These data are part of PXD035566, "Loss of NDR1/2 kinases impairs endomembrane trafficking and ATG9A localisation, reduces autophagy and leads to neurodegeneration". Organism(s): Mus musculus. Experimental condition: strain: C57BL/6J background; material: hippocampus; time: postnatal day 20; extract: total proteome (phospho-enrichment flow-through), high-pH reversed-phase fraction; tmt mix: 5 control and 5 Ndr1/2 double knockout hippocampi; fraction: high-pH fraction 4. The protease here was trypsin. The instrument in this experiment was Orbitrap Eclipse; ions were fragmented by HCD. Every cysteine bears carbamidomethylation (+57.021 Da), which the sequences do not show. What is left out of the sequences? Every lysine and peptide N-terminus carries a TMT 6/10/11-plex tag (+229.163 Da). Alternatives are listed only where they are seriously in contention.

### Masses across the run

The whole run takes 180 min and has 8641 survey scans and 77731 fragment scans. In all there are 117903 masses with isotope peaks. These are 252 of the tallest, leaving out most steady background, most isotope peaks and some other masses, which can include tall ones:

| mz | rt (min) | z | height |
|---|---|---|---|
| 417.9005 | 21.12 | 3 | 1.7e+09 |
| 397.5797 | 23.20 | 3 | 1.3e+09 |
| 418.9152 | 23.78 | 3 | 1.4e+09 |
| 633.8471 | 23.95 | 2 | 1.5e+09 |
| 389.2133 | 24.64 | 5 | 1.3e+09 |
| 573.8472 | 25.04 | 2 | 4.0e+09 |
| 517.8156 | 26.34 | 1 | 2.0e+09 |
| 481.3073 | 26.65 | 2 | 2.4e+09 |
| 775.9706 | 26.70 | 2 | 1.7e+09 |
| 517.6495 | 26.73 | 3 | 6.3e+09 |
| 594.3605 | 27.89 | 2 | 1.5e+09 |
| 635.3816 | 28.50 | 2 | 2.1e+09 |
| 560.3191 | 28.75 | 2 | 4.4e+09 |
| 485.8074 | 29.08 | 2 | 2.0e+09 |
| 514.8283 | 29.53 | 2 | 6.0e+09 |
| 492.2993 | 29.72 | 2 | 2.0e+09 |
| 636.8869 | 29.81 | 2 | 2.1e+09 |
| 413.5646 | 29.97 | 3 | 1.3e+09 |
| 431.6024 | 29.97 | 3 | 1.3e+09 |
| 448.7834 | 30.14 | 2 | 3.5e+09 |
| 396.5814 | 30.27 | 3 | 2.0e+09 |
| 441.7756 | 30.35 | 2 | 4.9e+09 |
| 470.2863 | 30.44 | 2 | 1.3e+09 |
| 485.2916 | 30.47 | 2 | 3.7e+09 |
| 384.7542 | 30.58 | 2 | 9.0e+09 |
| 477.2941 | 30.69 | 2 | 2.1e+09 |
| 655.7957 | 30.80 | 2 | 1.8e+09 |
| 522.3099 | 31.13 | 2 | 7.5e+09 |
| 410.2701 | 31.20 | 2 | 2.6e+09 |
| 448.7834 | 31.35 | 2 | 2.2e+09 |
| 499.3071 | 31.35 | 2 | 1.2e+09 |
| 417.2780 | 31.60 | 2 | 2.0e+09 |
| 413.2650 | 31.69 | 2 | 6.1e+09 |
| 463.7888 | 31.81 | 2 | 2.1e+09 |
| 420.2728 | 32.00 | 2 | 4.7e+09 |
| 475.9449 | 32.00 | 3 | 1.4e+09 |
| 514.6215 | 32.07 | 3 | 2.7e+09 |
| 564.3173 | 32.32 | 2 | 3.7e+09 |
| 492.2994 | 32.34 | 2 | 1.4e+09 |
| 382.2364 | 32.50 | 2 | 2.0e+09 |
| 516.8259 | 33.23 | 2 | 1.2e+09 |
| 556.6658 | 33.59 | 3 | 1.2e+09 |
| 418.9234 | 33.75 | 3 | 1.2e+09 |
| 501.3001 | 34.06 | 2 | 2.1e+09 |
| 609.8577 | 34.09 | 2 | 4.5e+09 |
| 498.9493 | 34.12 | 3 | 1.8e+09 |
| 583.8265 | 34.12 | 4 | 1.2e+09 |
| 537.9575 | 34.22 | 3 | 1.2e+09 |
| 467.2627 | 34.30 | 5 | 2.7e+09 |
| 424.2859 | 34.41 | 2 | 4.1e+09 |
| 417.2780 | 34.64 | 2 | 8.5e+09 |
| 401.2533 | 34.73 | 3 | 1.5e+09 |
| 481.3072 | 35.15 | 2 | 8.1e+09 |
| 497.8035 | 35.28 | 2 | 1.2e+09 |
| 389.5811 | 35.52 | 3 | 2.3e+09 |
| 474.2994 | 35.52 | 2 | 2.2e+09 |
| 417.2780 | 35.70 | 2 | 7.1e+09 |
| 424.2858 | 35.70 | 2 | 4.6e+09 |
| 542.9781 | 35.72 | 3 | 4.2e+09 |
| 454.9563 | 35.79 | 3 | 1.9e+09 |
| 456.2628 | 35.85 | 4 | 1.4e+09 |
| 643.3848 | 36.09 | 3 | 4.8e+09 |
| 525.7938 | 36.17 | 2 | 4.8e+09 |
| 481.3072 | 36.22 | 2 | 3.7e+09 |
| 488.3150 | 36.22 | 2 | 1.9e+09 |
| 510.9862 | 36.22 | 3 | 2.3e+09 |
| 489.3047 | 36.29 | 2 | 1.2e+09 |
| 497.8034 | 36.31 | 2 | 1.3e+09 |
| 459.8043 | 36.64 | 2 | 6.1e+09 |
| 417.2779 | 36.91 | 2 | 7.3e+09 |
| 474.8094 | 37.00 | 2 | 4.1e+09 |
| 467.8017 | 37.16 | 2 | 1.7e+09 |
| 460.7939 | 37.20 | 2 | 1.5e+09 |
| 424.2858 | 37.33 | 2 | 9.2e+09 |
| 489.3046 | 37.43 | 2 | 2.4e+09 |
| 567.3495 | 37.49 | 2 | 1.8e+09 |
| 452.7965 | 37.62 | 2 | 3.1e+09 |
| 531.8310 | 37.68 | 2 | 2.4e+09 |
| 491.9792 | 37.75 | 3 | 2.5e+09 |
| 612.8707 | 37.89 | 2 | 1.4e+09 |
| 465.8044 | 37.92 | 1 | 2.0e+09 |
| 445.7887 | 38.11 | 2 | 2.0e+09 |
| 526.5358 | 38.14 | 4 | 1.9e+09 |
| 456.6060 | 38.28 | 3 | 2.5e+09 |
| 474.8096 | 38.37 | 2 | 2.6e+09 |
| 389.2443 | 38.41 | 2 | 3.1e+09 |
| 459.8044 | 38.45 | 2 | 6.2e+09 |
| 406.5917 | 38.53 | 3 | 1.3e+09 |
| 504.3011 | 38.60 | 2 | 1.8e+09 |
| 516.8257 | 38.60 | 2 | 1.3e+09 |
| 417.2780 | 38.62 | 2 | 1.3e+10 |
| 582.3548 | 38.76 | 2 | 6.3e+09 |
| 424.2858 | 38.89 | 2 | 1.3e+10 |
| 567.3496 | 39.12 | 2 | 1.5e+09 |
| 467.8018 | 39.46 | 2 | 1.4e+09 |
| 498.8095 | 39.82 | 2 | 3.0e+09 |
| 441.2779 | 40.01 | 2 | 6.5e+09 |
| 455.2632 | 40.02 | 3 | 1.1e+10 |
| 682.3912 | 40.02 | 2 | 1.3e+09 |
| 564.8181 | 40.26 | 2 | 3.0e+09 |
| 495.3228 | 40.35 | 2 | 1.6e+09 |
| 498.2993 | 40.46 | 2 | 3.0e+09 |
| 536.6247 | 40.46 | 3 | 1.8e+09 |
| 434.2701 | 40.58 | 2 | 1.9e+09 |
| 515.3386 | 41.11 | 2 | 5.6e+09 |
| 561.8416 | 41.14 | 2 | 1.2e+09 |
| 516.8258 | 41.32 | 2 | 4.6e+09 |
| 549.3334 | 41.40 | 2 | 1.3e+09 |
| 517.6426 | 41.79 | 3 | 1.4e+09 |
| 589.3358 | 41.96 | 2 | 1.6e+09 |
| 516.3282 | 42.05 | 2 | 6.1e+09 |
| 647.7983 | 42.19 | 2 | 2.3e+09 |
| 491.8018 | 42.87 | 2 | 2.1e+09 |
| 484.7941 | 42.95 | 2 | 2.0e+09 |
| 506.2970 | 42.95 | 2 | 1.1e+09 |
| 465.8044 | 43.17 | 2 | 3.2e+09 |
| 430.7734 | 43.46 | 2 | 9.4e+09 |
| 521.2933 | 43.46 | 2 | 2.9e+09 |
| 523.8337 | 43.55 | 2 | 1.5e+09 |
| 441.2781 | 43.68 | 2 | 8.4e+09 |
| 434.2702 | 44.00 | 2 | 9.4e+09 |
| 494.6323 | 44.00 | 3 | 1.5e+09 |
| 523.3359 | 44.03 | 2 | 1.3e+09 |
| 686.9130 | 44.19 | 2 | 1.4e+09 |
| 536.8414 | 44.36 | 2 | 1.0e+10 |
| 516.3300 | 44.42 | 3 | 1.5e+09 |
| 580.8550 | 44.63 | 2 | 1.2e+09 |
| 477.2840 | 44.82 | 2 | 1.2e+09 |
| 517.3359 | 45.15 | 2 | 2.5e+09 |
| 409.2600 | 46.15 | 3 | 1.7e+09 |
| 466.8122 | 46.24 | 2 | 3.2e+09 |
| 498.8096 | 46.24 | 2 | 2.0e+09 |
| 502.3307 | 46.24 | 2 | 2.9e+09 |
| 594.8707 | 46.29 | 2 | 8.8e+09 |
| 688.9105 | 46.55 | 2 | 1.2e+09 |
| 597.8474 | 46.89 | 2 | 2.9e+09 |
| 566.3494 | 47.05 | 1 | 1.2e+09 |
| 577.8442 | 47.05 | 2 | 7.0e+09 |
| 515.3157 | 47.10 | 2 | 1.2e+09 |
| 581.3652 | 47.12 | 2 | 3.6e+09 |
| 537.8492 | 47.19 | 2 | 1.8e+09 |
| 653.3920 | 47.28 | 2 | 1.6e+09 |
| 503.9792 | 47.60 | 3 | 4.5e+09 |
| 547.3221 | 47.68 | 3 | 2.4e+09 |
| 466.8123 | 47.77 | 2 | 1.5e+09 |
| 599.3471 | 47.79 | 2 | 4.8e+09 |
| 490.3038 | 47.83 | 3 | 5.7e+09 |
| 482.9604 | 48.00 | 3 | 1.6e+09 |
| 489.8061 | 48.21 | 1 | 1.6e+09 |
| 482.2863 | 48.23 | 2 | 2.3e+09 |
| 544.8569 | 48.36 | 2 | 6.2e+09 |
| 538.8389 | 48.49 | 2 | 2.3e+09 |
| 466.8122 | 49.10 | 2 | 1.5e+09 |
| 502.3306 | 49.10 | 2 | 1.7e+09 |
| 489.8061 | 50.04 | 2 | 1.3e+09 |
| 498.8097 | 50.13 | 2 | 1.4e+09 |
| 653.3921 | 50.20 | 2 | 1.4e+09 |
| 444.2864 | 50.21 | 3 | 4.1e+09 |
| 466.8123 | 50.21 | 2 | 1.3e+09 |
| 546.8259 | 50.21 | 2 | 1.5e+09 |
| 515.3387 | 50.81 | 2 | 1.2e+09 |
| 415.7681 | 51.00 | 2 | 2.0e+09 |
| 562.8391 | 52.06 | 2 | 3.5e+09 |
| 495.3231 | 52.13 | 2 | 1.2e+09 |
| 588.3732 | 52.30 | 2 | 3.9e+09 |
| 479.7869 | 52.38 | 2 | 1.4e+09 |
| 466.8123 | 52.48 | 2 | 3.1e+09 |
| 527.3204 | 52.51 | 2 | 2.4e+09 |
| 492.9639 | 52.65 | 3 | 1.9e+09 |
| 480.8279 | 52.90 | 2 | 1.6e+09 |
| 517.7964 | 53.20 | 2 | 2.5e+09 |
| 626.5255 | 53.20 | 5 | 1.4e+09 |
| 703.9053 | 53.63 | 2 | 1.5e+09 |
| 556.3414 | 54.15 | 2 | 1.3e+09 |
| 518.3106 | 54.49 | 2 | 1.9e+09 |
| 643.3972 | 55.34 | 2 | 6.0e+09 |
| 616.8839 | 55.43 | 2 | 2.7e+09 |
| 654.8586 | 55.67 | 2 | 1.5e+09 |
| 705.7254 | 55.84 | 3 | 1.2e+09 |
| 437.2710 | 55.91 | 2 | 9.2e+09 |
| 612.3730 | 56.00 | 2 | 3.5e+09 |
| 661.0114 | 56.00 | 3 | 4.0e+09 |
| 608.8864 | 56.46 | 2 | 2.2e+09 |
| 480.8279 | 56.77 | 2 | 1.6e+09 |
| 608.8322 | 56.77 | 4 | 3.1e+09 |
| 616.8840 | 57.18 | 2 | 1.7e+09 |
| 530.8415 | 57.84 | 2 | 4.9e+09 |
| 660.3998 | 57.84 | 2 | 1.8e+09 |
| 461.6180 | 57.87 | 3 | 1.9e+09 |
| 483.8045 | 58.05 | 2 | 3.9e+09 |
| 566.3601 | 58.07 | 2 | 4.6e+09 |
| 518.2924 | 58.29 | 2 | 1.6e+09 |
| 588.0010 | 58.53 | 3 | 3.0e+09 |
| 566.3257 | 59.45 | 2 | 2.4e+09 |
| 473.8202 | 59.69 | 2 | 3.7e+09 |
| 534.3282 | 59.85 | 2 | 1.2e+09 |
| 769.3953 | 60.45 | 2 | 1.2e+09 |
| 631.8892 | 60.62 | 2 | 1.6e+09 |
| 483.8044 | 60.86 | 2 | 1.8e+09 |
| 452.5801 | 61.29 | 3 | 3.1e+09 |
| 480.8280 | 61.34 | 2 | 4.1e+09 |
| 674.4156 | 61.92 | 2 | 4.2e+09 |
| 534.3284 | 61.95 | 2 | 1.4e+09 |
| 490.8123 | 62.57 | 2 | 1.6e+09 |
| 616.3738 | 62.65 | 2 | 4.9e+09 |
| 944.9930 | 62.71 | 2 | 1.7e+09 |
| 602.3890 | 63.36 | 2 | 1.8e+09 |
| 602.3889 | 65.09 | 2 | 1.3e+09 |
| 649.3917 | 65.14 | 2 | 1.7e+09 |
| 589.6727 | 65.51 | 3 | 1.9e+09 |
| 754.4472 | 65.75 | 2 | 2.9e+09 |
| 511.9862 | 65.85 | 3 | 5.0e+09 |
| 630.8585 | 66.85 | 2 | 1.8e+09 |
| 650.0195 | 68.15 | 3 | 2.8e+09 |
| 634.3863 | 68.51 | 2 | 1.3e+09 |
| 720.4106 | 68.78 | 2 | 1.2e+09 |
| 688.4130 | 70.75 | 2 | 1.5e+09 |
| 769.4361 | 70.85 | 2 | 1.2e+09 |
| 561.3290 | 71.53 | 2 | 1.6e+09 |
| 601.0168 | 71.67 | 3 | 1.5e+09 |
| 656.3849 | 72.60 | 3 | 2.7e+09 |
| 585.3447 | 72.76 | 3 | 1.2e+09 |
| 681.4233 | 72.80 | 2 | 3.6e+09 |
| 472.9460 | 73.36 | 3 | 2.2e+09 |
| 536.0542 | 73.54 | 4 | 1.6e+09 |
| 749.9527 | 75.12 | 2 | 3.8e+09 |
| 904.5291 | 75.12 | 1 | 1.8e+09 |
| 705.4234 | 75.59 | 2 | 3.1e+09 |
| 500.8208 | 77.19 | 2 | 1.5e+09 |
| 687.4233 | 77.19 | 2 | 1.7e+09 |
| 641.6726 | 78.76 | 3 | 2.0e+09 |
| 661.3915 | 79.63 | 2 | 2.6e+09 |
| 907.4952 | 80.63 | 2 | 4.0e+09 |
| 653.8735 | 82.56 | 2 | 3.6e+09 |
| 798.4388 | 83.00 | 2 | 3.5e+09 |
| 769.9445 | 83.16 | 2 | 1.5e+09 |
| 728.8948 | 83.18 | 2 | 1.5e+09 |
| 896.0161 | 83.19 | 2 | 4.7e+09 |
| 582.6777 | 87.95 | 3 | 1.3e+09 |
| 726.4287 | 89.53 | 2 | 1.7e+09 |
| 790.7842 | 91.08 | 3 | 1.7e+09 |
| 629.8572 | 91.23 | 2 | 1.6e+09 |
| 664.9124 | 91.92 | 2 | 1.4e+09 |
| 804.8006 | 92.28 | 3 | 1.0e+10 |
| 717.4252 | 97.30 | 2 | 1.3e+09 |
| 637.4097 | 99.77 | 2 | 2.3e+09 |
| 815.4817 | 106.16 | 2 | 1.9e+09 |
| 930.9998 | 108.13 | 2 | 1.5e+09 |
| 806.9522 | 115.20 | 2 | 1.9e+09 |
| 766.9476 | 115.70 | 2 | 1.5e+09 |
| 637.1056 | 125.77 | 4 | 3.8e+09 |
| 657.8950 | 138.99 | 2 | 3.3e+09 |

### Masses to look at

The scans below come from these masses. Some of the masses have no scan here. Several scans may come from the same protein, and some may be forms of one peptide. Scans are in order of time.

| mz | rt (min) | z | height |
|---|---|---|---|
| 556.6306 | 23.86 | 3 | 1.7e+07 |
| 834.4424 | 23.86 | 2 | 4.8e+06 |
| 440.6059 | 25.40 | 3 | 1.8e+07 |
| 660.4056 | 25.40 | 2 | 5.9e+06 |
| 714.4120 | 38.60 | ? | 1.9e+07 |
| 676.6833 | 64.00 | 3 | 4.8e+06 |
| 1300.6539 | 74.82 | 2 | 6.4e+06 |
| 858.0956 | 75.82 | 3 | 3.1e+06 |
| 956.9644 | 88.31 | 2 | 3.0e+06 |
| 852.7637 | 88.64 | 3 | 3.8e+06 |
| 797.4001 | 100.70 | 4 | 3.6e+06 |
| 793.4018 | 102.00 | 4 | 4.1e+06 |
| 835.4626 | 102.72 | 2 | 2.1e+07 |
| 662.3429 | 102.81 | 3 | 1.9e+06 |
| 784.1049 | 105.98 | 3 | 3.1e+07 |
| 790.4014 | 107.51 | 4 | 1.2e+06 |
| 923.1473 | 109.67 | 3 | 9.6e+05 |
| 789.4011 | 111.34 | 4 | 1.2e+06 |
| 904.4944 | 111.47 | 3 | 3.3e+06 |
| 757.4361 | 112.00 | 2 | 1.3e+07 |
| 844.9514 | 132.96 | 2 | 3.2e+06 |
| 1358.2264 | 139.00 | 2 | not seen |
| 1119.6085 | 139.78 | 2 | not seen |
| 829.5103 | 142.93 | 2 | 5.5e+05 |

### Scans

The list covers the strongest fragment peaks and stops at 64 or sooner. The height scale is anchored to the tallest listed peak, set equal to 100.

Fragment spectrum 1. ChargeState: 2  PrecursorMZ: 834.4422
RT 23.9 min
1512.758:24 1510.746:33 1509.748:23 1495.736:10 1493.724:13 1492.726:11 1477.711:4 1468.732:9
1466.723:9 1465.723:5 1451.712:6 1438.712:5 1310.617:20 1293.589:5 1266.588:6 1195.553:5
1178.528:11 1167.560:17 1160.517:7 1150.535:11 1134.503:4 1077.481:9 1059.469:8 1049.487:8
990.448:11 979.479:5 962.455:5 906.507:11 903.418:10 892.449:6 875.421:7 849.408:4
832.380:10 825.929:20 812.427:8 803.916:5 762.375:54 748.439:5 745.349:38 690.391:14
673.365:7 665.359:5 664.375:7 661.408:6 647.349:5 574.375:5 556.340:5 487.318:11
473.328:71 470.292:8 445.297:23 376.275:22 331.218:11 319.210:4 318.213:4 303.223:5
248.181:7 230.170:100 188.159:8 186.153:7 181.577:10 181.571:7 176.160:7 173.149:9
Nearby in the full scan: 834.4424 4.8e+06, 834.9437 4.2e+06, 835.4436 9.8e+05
Assigned peaks: 376.275 y1 +K; 473.328 y2 +P; 574.375 y3 +T; 661.408 y4 +S; 748.439 y5 +S; 906.507 y7 +SA; 331.218 b1 +T; 487.318 b2 +R; 647.349 b3 +C; 762.375 b4 +D; 849.408 b5 +S; 1195.553 b9; 470.292 b2-NH3; 745.349 b4-NH3; 832.380 b5-NH3; 903.418 b6-NH3; 990.448 b7-NH3; 1077.481 b8-NH3; 1178.528 b9-NH3; 303.223 a1; 1167.560 a9; 825.929 parent-NH3^2; 230.170 intact tag
Suggested sequence: TRCDSASSTPK
Confidence: very high

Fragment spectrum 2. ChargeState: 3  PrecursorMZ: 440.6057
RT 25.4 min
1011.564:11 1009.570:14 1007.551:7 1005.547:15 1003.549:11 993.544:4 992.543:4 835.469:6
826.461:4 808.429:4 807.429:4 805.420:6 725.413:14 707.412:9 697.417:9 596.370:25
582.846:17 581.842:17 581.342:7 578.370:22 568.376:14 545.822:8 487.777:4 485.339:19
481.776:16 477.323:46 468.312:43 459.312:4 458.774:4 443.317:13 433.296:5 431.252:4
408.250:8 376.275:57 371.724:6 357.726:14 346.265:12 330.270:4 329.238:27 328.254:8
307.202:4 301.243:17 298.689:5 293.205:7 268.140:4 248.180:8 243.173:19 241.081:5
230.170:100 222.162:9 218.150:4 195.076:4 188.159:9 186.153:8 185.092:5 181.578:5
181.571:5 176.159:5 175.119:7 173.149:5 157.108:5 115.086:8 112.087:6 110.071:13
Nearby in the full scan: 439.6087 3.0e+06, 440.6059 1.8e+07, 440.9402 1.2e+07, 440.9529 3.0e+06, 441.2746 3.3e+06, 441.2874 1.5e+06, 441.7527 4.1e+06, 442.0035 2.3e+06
Assigned peaks: 376.275 y1 +K; 477.323 y2 +T; 578.370 y3 +T; 707.412 y4 +E; 835.469 y5 +Q; 329.238 b1 +V; 485.339 b2 +R; 243.173 b2^2; 307.202 b3^2 +Q; 371.724 b4^2 +E; 459.312 y2-H2O; 487.777 y6-NH3^2; 468.312 b2-NH3; 596.370 b3-NH3; 298.689 b3-NH3^2; 725.413 b4-NH3; 826.461 b5-NH3; 301.243 a1; 112.087 immonium R-NH3; 230.170 intact tag
Suggested sequence: VRQETTK
Confidence: very high

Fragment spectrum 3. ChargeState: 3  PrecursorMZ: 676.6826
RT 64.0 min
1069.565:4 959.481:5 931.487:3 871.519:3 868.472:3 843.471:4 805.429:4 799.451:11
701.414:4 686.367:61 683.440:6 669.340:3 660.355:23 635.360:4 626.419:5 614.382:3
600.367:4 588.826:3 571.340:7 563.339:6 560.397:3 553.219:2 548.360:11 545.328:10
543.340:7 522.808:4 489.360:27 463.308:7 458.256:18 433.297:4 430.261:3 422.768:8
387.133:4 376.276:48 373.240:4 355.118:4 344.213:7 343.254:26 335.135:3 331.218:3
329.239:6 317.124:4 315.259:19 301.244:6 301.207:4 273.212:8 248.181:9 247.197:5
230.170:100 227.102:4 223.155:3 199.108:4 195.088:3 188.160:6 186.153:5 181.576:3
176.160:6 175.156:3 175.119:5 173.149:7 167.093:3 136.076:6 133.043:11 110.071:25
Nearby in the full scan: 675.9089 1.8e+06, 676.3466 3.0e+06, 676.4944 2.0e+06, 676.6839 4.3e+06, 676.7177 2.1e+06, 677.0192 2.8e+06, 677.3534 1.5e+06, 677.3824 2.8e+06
Assigned peaks: 376.276 y1 +K; 489.360 y2 +L; 626.419 y3 +H; 683.440 y4 +G; 843.471 y5 +C; 1069.565 y7 +PE; 344.213 b1 +N; 458.256 b2 +N; 571.340 b3 +I; 686.367 b4 +D; 799.451 b5 +I; 959.481 b6 +C; 669.340 b4-NH3; 430.261 a2; 543.340 a3; 931.487 a6; 355.118 internal CGH; 387.133 internal CPE; 110.071 immonium H; 133.043 immonium C(cam); 230.170 intact tag
Suggested sequence: NNIDICPECGHLK
Confidence: very high

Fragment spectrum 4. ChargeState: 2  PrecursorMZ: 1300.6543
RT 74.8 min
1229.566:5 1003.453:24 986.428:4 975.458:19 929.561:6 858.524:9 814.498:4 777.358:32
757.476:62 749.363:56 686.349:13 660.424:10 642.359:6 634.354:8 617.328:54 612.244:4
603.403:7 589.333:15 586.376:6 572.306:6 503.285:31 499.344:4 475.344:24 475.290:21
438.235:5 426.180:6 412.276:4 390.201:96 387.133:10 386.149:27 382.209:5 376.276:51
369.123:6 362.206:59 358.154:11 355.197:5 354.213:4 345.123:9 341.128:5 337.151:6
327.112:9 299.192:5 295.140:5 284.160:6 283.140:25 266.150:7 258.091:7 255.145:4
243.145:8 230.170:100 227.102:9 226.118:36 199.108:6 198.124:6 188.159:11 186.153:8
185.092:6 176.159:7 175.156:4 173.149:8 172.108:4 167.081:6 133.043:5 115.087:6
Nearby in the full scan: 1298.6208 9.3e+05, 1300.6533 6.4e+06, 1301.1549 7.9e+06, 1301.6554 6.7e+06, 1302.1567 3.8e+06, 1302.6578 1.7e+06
Assigned peaks: 376.276 y1 +K; 475.344 y2 +V; 603.403 y3 +Q; 660.424 y4 +G; 757.476 y5 +P; 858.524 y6 +T; 929.561 y7 +A; 390.201 b1 +C; 503.285 b2 +L; 617.328 b3 +N; 777.358 b4 +C; 1003.453 b6 +PE; 586.376 y3-NH3; 986.428 b6-NH3; 362.206 a1; 475.290 a2; 589.333 a3; 749.363 a4; 975.458 a6; 167.081 internal PS-H2O; 185.092 internal PS; 198.124 internal PQ-CO; 199.108 internal TP; 226.118 internal PQ; 227.102 internal PE; 258.091 internal CP; 266.150 internal PSV-H2O; 283.140 internal PGQ; 284.160 internal PSV; 327.112 internal CPS-H2O; 345.123 internal CPS; 355.197 internal PSVA; 369.123 internal CPE-H2O; 382.209 internal PGQV; 386.149 internal PQC; 387.133 internal CPE; 612.244 internal PEPQC; 133.043 immonium C(cam); 230.170 intact tag
Suggested sequence: CLNCPEPQCPSVATPGQVK
Confidence: very high

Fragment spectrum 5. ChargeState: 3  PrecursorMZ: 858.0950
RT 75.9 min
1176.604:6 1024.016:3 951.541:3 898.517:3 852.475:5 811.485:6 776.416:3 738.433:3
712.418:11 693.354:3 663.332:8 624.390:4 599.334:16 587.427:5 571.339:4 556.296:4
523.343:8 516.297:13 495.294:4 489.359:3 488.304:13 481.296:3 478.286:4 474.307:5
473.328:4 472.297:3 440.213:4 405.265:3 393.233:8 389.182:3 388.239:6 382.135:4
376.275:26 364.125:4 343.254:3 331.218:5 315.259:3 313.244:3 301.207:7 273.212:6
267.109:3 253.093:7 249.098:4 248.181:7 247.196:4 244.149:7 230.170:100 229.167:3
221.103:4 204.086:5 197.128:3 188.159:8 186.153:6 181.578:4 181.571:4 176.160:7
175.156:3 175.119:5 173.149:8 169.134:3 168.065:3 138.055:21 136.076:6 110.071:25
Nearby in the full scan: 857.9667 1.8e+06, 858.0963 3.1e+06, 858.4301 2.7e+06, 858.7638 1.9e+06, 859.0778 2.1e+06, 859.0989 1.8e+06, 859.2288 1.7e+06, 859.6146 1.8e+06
Assigned peaks: 376.275 y1 +K; 523.343 y2 +F; 624.390 y3 +T; 738.433 y4 +N; 852.475 y5 +N; 951.541 y6 +V; 301.207 b1 +A; 388.239 b2 +S; 516.297 b3 +Q; 663.332 b4 +M[+15.9949]; 776.416 b5 +I; 599.334 b4-CH4SO; 712.418 b5-CH4SO; 811.485 b6-CH4SO; 898.517 b7-CH4SO; 1176.604 b9-CH4SO; 273.212 a1; 488.304 a3; 364.125 internal DEH-H2O; 382.135 internal DEH; 389.182 internal QM[+15.9949]I; 110.071 immonium H; 136.076 immonium Y; 230.170 intact tag
Suggested sequence: ASQM[+15.9949]IVSYDEHDVNNTFK
Confidence: very high

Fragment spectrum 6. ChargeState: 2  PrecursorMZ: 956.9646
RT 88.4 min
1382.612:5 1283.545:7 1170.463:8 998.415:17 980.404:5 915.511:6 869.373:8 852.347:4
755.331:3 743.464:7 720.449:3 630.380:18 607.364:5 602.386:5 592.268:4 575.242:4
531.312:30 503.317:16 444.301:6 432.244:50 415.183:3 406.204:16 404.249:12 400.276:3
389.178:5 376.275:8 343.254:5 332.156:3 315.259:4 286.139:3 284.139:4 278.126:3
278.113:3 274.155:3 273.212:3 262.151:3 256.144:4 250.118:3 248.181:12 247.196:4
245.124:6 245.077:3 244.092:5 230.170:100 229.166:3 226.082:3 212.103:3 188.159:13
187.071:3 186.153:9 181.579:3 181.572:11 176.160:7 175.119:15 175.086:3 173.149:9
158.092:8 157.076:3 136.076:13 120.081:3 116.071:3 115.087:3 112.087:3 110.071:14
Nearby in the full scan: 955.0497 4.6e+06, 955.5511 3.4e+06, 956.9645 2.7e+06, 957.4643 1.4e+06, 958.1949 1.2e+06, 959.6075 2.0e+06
Assigned peaks: 175.119 y1 +R; 262.151 y2 +S; 406.204 y4 +GS; 592.268 y6 +GE; 755.331 y7 +Y; 869.373 y8 +N; 998.415 y9 +E; 1170.463 y11 +GD; 1283.545 y12 +I; 1382.612 y13 +V; 432.244 b1 +W[+15.9949]; 531.312 b2 +V; 630.380 b3 +V; 743.464 b4 +I; 915.511 b6 +GD; 158.092 y1-NH3; 245.124 y2-NH3; 332.156 y3-NH3; 389.178 y4-NH3; 575.242 y6-NH3; 852.347 y8-NH3; 980.404 y9-H2O; 404.249 a1; 503.317 a2; 602.386 a3; 187.071 internal GE; 226.082 internal EN-H2O; 244.092 internal EN; 245.077 internal DE; 250.118 internal NY-CO; 278.113 internal NY; 286.139 internal IGD; 415.183 internal IGDE; 112.087 immonium R-NH3; 136.076 immonium Y; 230.170 intact tag
Suggested sequence: W[+15.9949]VVIGDENYGEGSSR
Confidence: high

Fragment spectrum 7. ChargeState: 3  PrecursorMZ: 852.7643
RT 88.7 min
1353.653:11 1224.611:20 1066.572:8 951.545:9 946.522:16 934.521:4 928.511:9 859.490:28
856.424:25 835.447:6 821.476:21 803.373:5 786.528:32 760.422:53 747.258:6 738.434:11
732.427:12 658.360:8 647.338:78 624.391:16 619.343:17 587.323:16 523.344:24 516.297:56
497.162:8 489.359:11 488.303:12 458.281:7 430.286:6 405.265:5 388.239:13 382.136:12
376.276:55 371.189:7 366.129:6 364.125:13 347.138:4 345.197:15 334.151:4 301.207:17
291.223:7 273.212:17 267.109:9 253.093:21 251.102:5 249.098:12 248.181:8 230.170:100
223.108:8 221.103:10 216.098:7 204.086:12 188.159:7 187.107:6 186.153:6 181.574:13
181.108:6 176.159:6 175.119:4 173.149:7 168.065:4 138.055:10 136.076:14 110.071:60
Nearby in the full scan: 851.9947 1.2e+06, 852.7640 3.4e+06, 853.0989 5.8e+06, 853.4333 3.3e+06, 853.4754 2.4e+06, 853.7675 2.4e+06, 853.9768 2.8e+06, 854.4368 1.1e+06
Against scan 5, the neutral mass is about 15.99 Da lighter. Recurring here: scan 5's b1, b2, b3, y1, y2, y3, y4 and y6. Moved by the same mass: scan 5's b4 to 647.338, b5 to 760.422.
Assigned peaks: 376.276 y1 +K; 523.344 y2 +F; 624.391 y3 +T; 738.434 y4 +N; 951.545 y6 +VN; 1066.572 y7 +D; 301.207 b1 +A; 388.239 b2 +S; 516.297 b3 +Q; 647.338 b4 +M; 760.422 b5 +I; 859.490 b6 +V; 946.522 b7 +S; 1224.611 b9 +YD; 1353.653 b10 +E; 803.373 b12^2 +HD; 835.447 y5-NH3; 934.521 y6-NH3; 928.511 b7-H2O; 273.212 a1; 488.303 a3; 619.343 a4; 732.427 a5; 187.107 internal VS; 216.098 internal SQ; 223.108 internal SY-CO; 249.098 internal EH-H2O; 251.102 internal SY; 253.093 internal HD; 267.109 internal EH; 347.138 internal SQM; 364.125 internal DEH-H2O; 366.129 internal SYD; 382.136 internal DEH; 497.162 internal DEHD; 110.071 immonium H; 136.076 immonium Y; 230.170 intact tag
Suggested sequence: ASQMIVSYDEHDVNNTFK
Confidence: very high

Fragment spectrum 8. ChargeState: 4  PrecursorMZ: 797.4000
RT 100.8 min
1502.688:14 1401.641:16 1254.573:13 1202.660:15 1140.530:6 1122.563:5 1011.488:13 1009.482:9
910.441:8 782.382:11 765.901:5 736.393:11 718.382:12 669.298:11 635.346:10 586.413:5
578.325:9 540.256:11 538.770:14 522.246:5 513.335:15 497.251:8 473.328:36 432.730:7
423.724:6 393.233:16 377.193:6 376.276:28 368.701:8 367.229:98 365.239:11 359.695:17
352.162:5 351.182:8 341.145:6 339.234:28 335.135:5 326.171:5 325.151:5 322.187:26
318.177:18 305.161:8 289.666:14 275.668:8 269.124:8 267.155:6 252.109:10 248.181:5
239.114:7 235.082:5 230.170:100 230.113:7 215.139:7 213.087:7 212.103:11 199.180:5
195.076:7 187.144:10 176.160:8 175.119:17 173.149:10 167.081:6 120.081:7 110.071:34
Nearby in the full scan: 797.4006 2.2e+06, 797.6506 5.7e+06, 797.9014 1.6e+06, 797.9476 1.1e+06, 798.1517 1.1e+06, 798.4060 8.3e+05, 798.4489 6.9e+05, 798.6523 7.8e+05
Assigned peaks: 175.119 y1 +R; 322.187 y2 +F; 540.256 y3 +W[+31.9898]; 669.298 y4 +E; 782.382 y5 +I; 910.441 y6 +Q; 1011.488 y7 +T; 1140.530 y8 +E; 1254.573 y9 +N; 1401.641 y10 +F; 1502.688 y11 +T; 367.229 b1 +H; 578.325 b3 +PN; 289.666 b3^2; 635.346 b4 +G; 318.177 b4^2; 736.393 b5 +T; 368.701 b5^2; 432.730 b6^2 +Q; 497.251 b7^2 +E; 305.161 y2-NH3; 522.246 y3-H2O; 718.382 b5-H2O; 359.695 b5-H2O^2; 423.724 b6-H2O^2; 538.770 b8-H2O^2; 339.234 a1; 187.144 internal TI-CO; 212.103 internal PN; 215.139 internal TI; 230.113 internal TQ; 239.114 internal HT; 252.109 internal NH; 269.124 internal PNG; 110.071 immonium H; 120.081 immonium F; 230.170 intact tag
Suggested sequence: HPNGTQETILLNHTFNETQIEW[+31.9898]FR
Confidence: high

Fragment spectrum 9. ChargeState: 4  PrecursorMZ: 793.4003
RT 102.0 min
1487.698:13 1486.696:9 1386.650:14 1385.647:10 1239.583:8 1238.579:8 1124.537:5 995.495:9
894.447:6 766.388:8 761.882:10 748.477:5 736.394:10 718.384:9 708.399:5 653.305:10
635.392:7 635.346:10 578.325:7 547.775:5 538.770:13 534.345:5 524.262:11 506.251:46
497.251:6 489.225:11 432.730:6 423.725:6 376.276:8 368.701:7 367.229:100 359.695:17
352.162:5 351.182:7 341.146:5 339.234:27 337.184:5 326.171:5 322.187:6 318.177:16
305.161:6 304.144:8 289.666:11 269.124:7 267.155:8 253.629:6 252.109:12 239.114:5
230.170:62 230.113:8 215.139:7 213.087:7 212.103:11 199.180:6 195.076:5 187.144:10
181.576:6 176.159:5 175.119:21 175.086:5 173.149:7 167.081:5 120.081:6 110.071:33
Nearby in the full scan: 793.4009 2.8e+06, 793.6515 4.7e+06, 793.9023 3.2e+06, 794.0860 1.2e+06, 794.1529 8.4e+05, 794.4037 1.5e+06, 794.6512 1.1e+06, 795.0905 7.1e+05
Against scan 8, the neutral mass is about 16.00 Da lighter. Recurring here: scan 8's b4, b4^2, b5, b5^2, b6^2, b7^2, y1 and y2. Shifted by that mass: that scan's y3 to 524.262, y4 to 653.305, y5 to 766.388, y6 to 894.447, y7 to 995.495.
Assigned peaks: 175.119 y1 +R; 322.187 y2 +F; 524.262 y3 +W[+15.9949]; 653.305 y4 +E; 766.388 y5 +I; 894.447 y6 +Q; 995.495 y7 +T; 1124.537 y8 +E; 1238.579 y9 +N; 1385.647 y10 +F; 1486.696 y11 +T; 367.229 b1 +H; 578.325 b3 +PN; 289.666 b3^2; 635.346 b4 +G; 318.177 b4^2; 736.394 b5 +T; 368.701 b5^2; 432.730 b6^2 +Q; 497.251 b7^2 +E; 547.775 b8^2 +T; 305.161 y2-NH3; 506.251 y3-H2O; 718.384 b5-H2O; 359.695 b5-H2O^2; 423.725 b6-H2O^2; 538.770 b8-H2O^2; 708.399 b11-H2O^2; 339.234 a1; 187.144 internal TI-CO; 212.103 internal PN; 215.139 internal TI; 230.113 internal TQ; 239.114 internal HT; 252.109 internal NH; 269.124 internal PNG; 110.071 immonium H; 120.081 immonium F; 230.170 intact tag; 1239.583 y9+i; 1386.650 y10+i; 1487.698 y11+i
Suggested sequence: HPNGTQETILLNHTFNETQIEW[+15.9949]FR
Confidence: high

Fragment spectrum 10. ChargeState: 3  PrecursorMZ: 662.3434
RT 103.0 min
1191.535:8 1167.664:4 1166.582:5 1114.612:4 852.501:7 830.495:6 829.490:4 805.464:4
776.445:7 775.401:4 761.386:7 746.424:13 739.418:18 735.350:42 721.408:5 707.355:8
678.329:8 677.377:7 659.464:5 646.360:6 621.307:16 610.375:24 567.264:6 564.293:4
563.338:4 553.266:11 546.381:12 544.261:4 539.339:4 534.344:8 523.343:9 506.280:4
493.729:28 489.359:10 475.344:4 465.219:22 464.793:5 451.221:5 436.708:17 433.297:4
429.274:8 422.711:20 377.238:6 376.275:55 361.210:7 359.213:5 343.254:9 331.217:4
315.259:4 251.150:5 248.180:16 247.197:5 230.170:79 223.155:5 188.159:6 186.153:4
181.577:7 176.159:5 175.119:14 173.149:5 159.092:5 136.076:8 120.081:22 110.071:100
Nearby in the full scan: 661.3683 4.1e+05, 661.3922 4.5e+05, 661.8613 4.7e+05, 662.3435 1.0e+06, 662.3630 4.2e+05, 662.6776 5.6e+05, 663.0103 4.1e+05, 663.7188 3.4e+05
Assigned peaks: 376.275 y1 +K; 523.343 y2 +F; 610.375 y3 +S; 739.418 y4 +E; 852.501 y5 +L; 377.238 b1 +F; 506.280 b2 +E; 621.307 b3 +N[+0.9840]; 678.329 b4 +G; 735.350 b5 +G; 436.708 b6^2 +H; 465.219 b7^2 +G; 493.729 b8^2 +G; 567.264 b9^2 +F; 721.408 y4-H2O; 361.210 y4-H2O^2; 707.355 a5; 110.071 immonium H; 120.081 immonium F; 230.170 intact tag
Suggested sequence: FEN[+0.9840]GGHGGFLESFK
Confidence: very high

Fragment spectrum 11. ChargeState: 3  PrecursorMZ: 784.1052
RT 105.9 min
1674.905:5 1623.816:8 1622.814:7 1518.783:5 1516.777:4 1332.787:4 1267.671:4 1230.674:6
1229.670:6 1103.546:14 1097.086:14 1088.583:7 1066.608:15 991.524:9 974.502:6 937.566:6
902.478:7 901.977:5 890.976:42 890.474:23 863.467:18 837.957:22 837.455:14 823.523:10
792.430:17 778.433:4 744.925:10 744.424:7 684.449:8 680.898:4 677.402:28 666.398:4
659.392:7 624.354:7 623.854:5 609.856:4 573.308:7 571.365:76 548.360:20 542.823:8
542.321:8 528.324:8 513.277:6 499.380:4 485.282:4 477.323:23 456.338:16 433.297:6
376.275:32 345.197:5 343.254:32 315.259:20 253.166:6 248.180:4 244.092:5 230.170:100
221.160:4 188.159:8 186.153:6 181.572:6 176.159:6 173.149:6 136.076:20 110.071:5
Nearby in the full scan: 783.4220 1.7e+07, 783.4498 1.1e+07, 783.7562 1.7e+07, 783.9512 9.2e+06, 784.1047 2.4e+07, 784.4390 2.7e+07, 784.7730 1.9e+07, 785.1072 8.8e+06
Assigned peaks: 376.275 y1 +K; 477.323 y2 +T; 548.360 y3 +A; 677.402 y4 +E; 792.430 y5 +D; 863.467 y6 +A; 991.524 y7 +Q; 1267.671 y9 +YL; 890.474 y13^2; 343.254 b1 +L; 456.338 b2 +I; 571.365 b3 +D; 684.449 b4 +L; 542.321 b7^2 +RNE; 623.854 b8^2 +Y; 744.424 b10^2 +LQ; 837.455 b12^2 +AD; 901.977 b13^2 +E; 659.392 y4-H2O; 974.502 y7-NH3; 823.523 b5-NH3; 937.566 b6-NH3; 1066.608 b7-NH3; 1229.670 b8-NH3; 315.259 a1; 778.433 parent-NH3^3; 244.092 internal NE; 513.277 internal LRNE; 136.076 immonium Y; 230.170 intact tag; 542.823 b7^2+i; 624.354 b8^2+i; 744.925 b10^2+i; 837.957 b12^2+i; 890.976 y13^2+i; 902.478 b13^2+i; 1230.674 b8-NH3+i
Suggested sequence: LIDLRNEYLQADEATK
Confidence: very high

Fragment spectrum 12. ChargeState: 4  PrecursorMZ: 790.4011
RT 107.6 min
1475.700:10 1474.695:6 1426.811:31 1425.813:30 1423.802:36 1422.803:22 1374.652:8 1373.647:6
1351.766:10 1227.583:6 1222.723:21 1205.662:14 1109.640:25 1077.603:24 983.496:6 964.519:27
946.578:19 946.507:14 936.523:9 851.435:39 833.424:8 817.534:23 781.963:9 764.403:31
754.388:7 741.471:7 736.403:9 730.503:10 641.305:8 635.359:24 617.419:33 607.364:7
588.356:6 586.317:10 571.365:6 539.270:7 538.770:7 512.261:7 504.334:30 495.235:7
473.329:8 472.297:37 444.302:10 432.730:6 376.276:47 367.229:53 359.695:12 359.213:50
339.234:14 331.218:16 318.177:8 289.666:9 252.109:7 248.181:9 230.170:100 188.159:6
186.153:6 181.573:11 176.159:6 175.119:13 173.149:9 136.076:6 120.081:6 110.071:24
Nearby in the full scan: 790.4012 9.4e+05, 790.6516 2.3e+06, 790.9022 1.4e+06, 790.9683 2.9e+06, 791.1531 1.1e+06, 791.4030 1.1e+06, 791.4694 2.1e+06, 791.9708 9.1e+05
Compared with scan 9, this peptide measures about 12.00 Da lighter. Shared peaks include scan 9's b1, b3^2, b4^2, b6^2 and y1. Moved by the same mass: scan 9's y3 to 512.261, y4 to 641.305, y5 to 754.388, y7 to 983.496, y10 to 1373.647.
Assigned peaks: 175.119 y1 +R; 512.261 y3 +W[+3.9949]F; 641.305 y4 +E; 754.388 y5 +I; 983.496 y7 +TQ; 1373.647 y10 +FNE; 1474.695 y11 +T; 367.229 b1 +H; 289.666 b3^2 +PN; 318.177 b4^2 +G; 432.730 b6^2 +TQ; 495.235 y3-NH3; 359.695 b5-H2O^2; 538.770 b8-H2O^2; 339.234 a1; 110.071 immonium H; 120.081 immonium F; 230.170 intact tag; 539.270 b8-H2O^2+i; 1374.652 y10+i; 1475.700 y11+i
Suggested sequence: HPNGTQETILLNHTFNETQIEW[+3.9949]FR
Confidence: high

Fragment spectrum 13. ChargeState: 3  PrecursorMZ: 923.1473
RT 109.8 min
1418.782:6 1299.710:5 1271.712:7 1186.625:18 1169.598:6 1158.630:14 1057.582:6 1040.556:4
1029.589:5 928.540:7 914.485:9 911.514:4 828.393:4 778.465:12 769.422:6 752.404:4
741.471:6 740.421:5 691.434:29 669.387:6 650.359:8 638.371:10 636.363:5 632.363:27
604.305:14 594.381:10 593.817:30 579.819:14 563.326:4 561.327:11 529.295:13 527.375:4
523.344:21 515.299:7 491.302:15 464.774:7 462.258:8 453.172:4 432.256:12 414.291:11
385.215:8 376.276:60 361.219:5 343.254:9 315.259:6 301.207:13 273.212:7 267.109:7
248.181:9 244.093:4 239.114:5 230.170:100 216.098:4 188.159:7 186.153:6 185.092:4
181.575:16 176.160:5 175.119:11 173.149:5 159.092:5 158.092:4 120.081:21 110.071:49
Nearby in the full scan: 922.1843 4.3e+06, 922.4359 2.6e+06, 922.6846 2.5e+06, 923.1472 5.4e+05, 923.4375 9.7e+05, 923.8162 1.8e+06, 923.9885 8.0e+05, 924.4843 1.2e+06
Assigned peaks: 376.276 y1 +K; 523.344 y2 +F; 594.381 y3 +A; 691.434 y4 +P; 778.465 y5 +S; 301.207 b1 +A; 928.540 b6; 464.774 b6^2; 1057.582 b7 +E; 529.295 b7^2; 1186.625 b8 +E; 593.817 b8^2; 1299.710 b9 +L; 650.359 b9^2; 752.404 b11^2 +FG; 669.387 b4-NH3; 911.514 b6-NH3; 1040.556 b7-NH3; 1169.598 b8-NH3; 273.212 a1; 1029.589 a7; 1158.630 a8; 1271.712 a9; 120.081 immonium F; 230.170 intact tag
Suggested sequence: ARQTLEEELFGNNEESPAFK
Confidence: very high
Likely interfering peptide: MTVAHMWFDNQIHEADTTEDQSGATFDK [z=4] - 462.258 b2; 491.302 y2; 561.327 b3; 632.363 b4; 638.371 y3; 769.422 b5

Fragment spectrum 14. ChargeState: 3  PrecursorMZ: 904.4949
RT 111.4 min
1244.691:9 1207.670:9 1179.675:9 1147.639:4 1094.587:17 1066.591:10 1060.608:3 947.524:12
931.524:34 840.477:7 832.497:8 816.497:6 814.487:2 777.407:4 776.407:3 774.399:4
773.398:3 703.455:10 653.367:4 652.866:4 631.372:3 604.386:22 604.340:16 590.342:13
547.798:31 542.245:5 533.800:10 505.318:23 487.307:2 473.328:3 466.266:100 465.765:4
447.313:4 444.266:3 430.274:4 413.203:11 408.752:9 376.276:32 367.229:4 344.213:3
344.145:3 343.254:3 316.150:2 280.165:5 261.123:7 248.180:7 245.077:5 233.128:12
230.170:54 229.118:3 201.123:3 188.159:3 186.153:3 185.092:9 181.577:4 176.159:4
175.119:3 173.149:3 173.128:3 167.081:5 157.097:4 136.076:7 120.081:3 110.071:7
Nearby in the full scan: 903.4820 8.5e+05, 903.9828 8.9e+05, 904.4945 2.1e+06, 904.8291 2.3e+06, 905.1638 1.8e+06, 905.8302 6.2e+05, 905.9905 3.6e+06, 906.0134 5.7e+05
Assigned peaks: 376.276 y1 +K; 505.318 y2 +E; 604.386 y3 +V; 703.455 y4 +V; 832.497 y5 +E; 947.524 y6 +D; 1060.608 y7 +I; 1147.639 y8 +S; 1244.691 y9 +P; 344.213 b1 +N; 816.497 b3 +KD; 408.752 b3^2; 931.524 b4 +D; 466.266 b4^2; 1094.587 b5 +Y; 547.798 b5^2; 1207.670 b6 +I; 604.340 b6^2; 652.866 b7^2 +P; 487.307 y2-H2O; 814.487 y5-H2O; 1066.591 a5; 1179.675 a6; 157.097 internal PS-CO; 167.081 internal PS-H2O; 173.128 internal SI-CO; 185.092 internal PS; 201.123 internal SI; 229.118 internal ID; 233.128 internal PY-CO; 245.077 internal DE; 261.123 internal PY; 316.150 internal SID; 344.145 internal DEV; 413.203 internal PSID; 542.245 internal PSIDE; 136.076 immonium Y; 230.170 intact tag; 653.367 b7^2+i
Suggested sequence: NKDDYIPYPSIDEVVEK
Confidence: very high

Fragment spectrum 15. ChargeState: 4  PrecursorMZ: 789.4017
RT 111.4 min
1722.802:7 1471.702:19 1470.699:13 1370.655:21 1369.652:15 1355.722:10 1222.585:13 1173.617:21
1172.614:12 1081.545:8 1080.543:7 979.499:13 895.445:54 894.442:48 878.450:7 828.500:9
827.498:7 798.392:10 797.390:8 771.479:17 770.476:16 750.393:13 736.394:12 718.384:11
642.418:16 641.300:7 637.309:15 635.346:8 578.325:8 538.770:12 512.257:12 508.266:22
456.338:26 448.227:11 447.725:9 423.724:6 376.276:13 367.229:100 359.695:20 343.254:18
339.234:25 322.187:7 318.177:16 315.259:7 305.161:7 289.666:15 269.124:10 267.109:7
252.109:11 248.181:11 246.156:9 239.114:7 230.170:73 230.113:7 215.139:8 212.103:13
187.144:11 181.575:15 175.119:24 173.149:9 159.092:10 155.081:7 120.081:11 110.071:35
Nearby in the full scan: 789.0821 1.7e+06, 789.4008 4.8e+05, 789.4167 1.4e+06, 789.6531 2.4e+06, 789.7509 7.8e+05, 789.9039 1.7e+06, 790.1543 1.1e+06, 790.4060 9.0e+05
Against scan 12, this peptide measures about 4.00 Da lighter. Shared peaks include scan 12's b1, b3^2, b4^2 and y1. Shifted by that mass: scan 12's y3 to 508.266, y4 to 637.309, y5 to 750.393, y7 to 979.499, y10 to 1369.652.
Assigned peaks: 175.119 y1 +R; 322.187 y2 +F; 508.266 y3 +W; 637.309 y4 +E; 750.393 y5 +I; 878.450 y6 +Q; 979.499 y7 +T; 1222.585 y9 +NE; 1369.652 y10 +F; 1470.699 y11 +T; 1081.545 y17^2; 367.229 b1 +H; 578.325 b3 +PN; 289.666 b3^2; 635.346 b4 +G; 318.177 b4^2; 736.394 b5 +T; 305.161 y2-NH3; 718.384 b5-H2O; 359.695 b5-H2O^2; 423.724 b6-H2O^2; 538.770 b8-H2O^2; 339.234 a1; 187.144 internal TI-CO; 212.103 internal PN; 215.139 internal TI; 230.113 internal TQ; 239.114 internal HT; 252.109 internal NH; 269.124 internal PNG; 110.071 immonium H; 120.081 immonium F; 159.092 immonium W; 230.170 intact tag; 1370.655 y10+i; 1471.702 y11+i
Suggested sequence: HPNGTQETILLNHTFNETQIEWFR
Confidence: very high
Likely interfering peptide: ILWQGTEDLSVPGVEHEAR [z=3] - 246.156 y2; 456.338 b2; 512.257 y4; 641.300 y5; 642.418 b3; 770.476 b4; 797.390 y7; 827.498 b5; 894.442 y8; 1080.543 y10; 1172.614 b8

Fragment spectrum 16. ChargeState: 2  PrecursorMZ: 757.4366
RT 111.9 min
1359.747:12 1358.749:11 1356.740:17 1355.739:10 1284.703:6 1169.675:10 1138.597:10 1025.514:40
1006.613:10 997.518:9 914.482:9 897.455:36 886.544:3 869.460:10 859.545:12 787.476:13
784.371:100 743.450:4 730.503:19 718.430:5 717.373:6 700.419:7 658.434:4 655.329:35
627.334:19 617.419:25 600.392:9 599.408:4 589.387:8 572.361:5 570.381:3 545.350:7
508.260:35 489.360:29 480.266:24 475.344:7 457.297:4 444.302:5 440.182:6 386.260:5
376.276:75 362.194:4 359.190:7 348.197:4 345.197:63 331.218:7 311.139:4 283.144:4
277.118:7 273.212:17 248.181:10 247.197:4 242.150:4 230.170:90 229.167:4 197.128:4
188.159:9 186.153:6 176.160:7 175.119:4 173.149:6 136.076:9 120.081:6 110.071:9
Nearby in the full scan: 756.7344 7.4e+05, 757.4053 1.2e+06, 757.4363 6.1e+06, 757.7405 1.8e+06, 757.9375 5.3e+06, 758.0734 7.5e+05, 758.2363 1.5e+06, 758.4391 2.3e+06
Assigned peaks: 376.276 y1 +K; 489.360 y2 +I; 617.419 y3 +Q; 730.503 y4 +I; 859.545 y5 +E; 1006.613 y6 +F; 1169.675 y7 +Y; 345.197 b1 +D; 508.260 b2 +Y; 655.329 b3 +F; 784.371 b4 +E; 897.455 b5 +I; 1025.514 b6 +Q; 1138.597 b7 +I; 599.408 y3-H2O; 600.392 y3-NH3; 480.266 a2; 627.334 a3; 869.460 a5; 997.518 a6; 242.150 internal IQ; 277.118 internal FE; 283.144 internal YF-CO; 311.139 internal YF; 440.182 internal YFE; 120.081 immonium F; 136.076 immonium Y; 230.170 intact tag
Suggested sequence: DYFEIQIK
Confidence: very high

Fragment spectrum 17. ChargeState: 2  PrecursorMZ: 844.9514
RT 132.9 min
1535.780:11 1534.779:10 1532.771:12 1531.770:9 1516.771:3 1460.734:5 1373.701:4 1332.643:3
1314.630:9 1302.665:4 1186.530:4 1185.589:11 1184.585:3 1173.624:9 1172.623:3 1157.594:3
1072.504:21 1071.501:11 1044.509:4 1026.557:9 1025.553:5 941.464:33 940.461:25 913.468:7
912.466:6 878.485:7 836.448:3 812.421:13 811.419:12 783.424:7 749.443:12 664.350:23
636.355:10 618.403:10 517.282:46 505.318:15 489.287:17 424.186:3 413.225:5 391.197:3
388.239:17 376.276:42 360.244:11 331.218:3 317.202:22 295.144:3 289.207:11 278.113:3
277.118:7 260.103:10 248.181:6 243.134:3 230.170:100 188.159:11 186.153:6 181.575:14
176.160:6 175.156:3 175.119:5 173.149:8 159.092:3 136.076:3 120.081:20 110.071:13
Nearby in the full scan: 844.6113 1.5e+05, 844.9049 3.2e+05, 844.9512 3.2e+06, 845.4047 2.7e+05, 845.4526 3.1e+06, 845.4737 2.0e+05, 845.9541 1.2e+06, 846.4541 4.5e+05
Assigned peaks: 376.276 y1 +K; 505.318 y2 +E; 618.403 y3 +L; 749.443 y4 +M; 878.485 y5 +E; 1025.553 y6 +F; 1172.623 y7 +F; 317.202 b1 +S; 388.239 b2 +A; 517.282 b3 +E; 664.350 b4 +F; 811.419 b5 +F; 940.461 b6 +E; 1071.501 b7 +M; 1184.585 b8 +L; 289.207 a1; 360.244 a2; 489.287 a3; 636.355 a4; 783.424 a5; 912.466 a6; 243.134 internal LE; 277.118 internal EF; 295.144 internal FF; 424.186 internal EFF; 120.081 immonium F; 230.170 intact tag
Suggested sequence: SAEFFEMLEK
Confidence: very high

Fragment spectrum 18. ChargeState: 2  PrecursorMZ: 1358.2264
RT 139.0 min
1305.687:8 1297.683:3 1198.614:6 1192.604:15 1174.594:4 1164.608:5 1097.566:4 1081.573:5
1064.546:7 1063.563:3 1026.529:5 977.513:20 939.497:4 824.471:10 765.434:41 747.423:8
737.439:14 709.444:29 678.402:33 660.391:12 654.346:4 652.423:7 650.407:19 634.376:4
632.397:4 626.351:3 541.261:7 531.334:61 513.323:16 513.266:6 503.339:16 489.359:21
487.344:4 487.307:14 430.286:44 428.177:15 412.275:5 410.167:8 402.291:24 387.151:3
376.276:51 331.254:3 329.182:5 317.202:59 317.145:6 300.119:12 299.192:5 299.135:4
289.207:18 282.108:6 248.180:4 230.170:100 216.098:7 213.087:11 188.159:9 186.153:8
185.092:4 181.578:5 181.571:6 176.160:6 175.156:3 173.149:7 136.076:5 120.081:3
Assigned peaks: 376.276 y1 +K; 489.359 y2 +I; 652.423 y3 +Y; 709.444 y4 +G; 824.471 y5 +D; 939.497 y6 +D; 1026.529 y7 +S; 1097.566 y8 +A; 1198.614 y9 +T; 1297.683 y10 +V; 317.202 b1 +S; 430.286 b2 +L; 531.334 b3 +T; 678.402 b4 +F; 765.434 b5 +S; 977.513 b7 +PD; 1064.546 b8 +S; 1192.604 b9 +Q; 1305.687 b10 +L; 412.275 b2-H2O; 513.323 b3-H2O; 660.391 b4-H2O; 747.423 b5-H2O; 1174.594 b9-H2O; 289.207 a1; 402.291 a2; 503.339 a3; 650.407 a4; 737.439 a5; 1164.608 a9; 185.092 internal SP; 213.087 internal PD; 216.098 internal SQ; 282.108 internal SPD-H2O; 300.119 internal SPD; 329.182 internal SQL; 387.151 internal SPDS; 428.177 internal PDSQ; 541.261 internal PDSQL; 654.346 internal PDSQLL; 120.081 immonium F; 136.076 immonium Y; 230.170 intact tag
Suggested sequence: SLTFSPDSQLLVTASDDGYIK
Confidence: very high

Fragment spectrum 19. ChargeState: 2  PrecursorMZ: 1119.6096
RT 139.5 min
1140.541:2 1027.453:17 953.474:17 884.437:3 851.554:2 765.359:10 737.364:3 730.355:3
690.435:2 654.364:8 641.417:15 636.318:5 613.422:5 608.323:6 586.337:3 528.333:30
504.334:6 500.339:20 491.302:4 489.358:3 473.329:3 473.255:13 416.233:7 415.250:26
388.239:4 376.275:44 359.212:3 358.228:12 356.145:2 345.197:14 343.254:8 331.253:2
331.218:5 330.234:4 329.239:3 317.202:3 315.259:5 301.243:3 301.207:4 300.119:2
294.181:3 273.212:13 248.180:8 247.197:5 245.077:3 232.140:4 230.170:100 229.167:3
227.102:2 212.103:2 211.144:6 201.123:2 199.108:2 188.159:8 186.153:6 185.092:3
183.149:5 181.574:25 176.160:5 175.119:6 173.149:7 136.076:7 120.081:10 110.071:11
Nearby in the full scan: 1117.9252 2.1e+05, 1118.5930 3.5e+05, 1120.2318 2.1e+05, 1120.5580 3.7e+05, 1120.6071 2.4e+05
Assigned peaks: 376.275 y1 +K; 491.302 y2 +N[+0.9840]; 654.364 y3 +Y; 953.474 y6 +PSD; 358.228 b1 +Q; 415.250 b2 +G; 528.333 b3 +L; 641.417 b4 +L; 851.554 b6 +PL; 330.234 a1; 500.339 a3; 613.422 a4; 300.119 internal DPS; 120.081 immonium F; 136.076 immonium Y; 230.170 intact tag
Suggested sequence: QGLLPLTFADPSDYN[+0.9840]K
Confidence: very high

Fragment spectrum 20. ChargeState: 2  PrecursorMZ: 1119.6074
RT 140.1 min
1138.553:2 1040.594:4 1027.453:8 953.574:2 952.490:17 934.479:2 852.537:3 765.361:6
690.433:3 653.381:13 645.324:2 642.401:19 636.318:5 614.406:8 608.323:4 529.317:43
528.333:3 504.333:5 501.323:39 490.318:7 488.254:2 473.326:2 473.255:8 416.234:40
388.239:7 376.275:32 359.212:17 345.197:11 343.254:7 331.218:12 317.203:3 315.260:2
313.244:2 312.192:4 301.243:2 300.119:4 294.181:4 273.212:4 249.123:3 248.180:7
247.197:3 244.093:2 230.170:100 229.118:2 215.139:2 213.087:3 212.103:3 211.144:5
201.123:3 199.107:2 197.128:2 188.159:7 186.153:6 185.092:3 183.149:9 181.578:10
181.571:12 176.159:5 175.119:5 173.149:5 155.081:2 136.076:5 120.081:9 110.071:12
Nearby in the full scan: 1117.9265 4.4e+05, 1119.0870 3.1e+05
Assigned peaks: 376.275 y1 +K; 490.318 y2 +N; 653.381 y3 +Y; 952.490 y6 +PSD; 1138.553 y8 +AD; 359.212 b1 +Q[+0.9840]; 416.234 b2 +G; 529.317 b3 +L; 642.401 b4 +L; 852.537 b6 +PL; 934.479 y6-H2O; 331.218 a1; 388.239 a2; 501.323 a3; 614.406 a4; 183.149 internal LP-CO; 185.092 internal PS; 197.128 internal LT-H2O; 211.144 internal LP; 213.087 internal DP; 215.139 internal LT; 249.123 internal TF; 294.181 internal PLT-H2O; 300.119 internal DPS; 312.192 internal PLT; 645.324 internal PLTFAD; 120.081 immonium F; 136.076 immonium Y; 230.170 intact tag
Suggested sequence: Q[+0.9840]GLLPLTFADPSDYNK
Confidence: very high

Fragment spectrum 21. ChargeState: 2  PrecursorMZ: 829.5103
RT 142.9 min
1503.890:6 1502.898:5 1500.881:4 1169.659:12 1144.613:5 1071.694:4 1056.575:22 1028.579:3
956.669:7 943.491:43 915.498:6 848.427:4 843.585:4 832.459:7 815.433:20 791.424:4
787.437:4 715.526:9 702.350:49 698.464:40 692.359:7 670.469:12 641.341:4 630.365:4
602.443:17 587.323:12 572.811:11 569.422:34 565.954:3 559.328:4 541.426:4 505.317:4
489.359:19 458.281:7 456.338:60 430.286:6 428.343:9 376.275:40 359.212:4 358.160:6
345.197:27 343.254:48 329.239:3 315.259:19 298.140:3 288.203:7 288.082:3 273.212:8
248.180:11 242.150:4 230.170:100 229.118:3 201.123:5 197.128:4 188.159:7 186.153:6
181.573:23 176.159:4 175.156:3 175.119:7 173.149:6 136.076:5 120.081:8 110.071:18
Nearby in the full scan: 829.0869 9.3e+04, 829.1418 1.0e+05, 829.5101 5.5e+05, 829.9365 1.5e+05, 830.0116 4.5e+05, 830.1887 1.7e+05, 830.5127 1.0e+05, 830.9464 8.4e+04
Assigned peaks: 376.275 y1 +K; 489.359 y2 +I; 602.443 y3 +L; 715.526 y4 +I; 843.585 y5 +Q; 956.669 y6 +L; 1071.694 y7 +D; 345.197 b1 +D; 458.281 b2 +L; 587.323 b3 +E; 702.350 b4 +D; 815.433 b5 +L; 943.491 b6 +Q; 1056.575 b7 +I; 1169.659 b8 +L; 430.286 a2; 559.328 a3; 787.437 a5; 915.498 a6; 1028.579 a7; 358.160 internal LED; 230.170 intact tag
Suggested sequence: DLEDLQILIK
Confidence: very high

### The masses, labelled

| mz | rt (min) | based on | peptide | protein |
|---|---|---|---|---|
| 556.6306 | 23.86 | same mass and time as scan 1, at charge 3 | TRCDSASSTPK | Rap1gap2 |
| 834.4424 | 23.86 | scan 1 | TRCDSASSTPK | Rap1gap2 |
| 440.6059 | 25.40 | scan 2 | VRQETTK | Mrpl32 |
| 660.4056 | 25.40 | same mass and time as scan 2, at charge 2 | VRQETTK | Mrpl32 |
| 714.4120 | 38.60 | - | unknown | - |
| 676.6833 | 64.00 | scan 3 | NNIDICPECGHLK | Mrpl32 |
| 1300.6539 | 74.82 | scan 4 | CLNCPEPQCPSVATPGQVK | Rnf14 |
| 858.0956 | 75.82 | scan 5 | ASQM[+15.9949]IVSYDEHDVNNTFK | Rap1gap2 |
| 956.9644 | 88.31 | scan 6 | W[+15.9949]VVIGDENYGEGSSR | Aco2 |
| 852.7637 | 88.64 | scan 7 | ASQMIVSYDEHDVNNTFK | Rap1gap2 |
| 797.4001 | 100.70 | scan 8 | HPNGTQETILLNHTFNETQIEW[+31.9898]FR | Aco2 |
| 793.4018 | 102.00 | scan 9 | HPNGTQETILLNHTFNETQIEW[+15.9949]FR | Aco2 |
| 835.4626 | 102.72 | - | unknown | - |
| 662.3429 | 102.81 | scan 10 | FEN[+0.9840]GGHGGFLESFK | Rap1gap2 |
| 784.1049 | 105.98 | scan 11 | LIDLRNEYLQADEATK | Rnf14 |
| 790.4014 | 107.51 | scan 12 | HPNGTQETILLNHTFNETQIEW[+3.9949]FR | Aco2 |
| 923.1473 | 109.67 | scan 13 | ARQTLEEELFGNNEESPAFK | Rap1gap2 |
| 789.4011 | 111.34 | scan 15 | HPNGTQETILLNHTFNETQIEWFR | Aco2 |
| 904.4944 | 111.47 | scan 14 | NKDDYIPYPSIDEVVEK | Rap1gap2 |
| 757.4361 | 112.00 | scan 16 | DYFEIQIK | Rnf14 |
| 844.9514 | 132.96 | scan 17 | SAEFFEMLEK | Rap1gap2 |
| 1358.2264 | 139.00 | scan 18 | SLTFSPDSQLLVTASDDGYIK | Skic8 |
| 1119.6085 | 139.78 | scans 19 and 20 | Q[+0.9840]GLLPLTFADPSDYNK | Aco2 |
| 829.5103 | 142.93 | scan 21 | DLEDLQILIK | Aco2 |

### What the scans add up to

- Scans 1, 5, 7, 10, 13, 14 and 17: 6 peptides of Rap1 GTPase-activating protein 2 (Rap1gap2, Q5SVL6). These scans cover residues 37-46, 62-78, 225-242, 250-269, 466-479 and 563-573 of its 712 residues.
- Scans 2 and 3: 2 peptides of Large ribosomal subunit protein bL32m (Mrpl32, Q9DCI9). These scans cover residues 104-116 and 129-135 of its 187 residues.
- Scans 4, 11 and 16: 3 peptides of E3 ubiquitin-protein ligase RNF14 (Rnf14, Q9JI90). These scans cover residues 250-257, 263-281 and 358-373 of its 485 residues.
- Scans 6, 8, 9, 12, 15, 19, 20 and 21: 4 peptides of Aconitate hydratase, mitochondrial (Aco2, Q99KI0). These scans cover residues 578-587, 657-671, 702-717 and 744-767 of its 780 residues.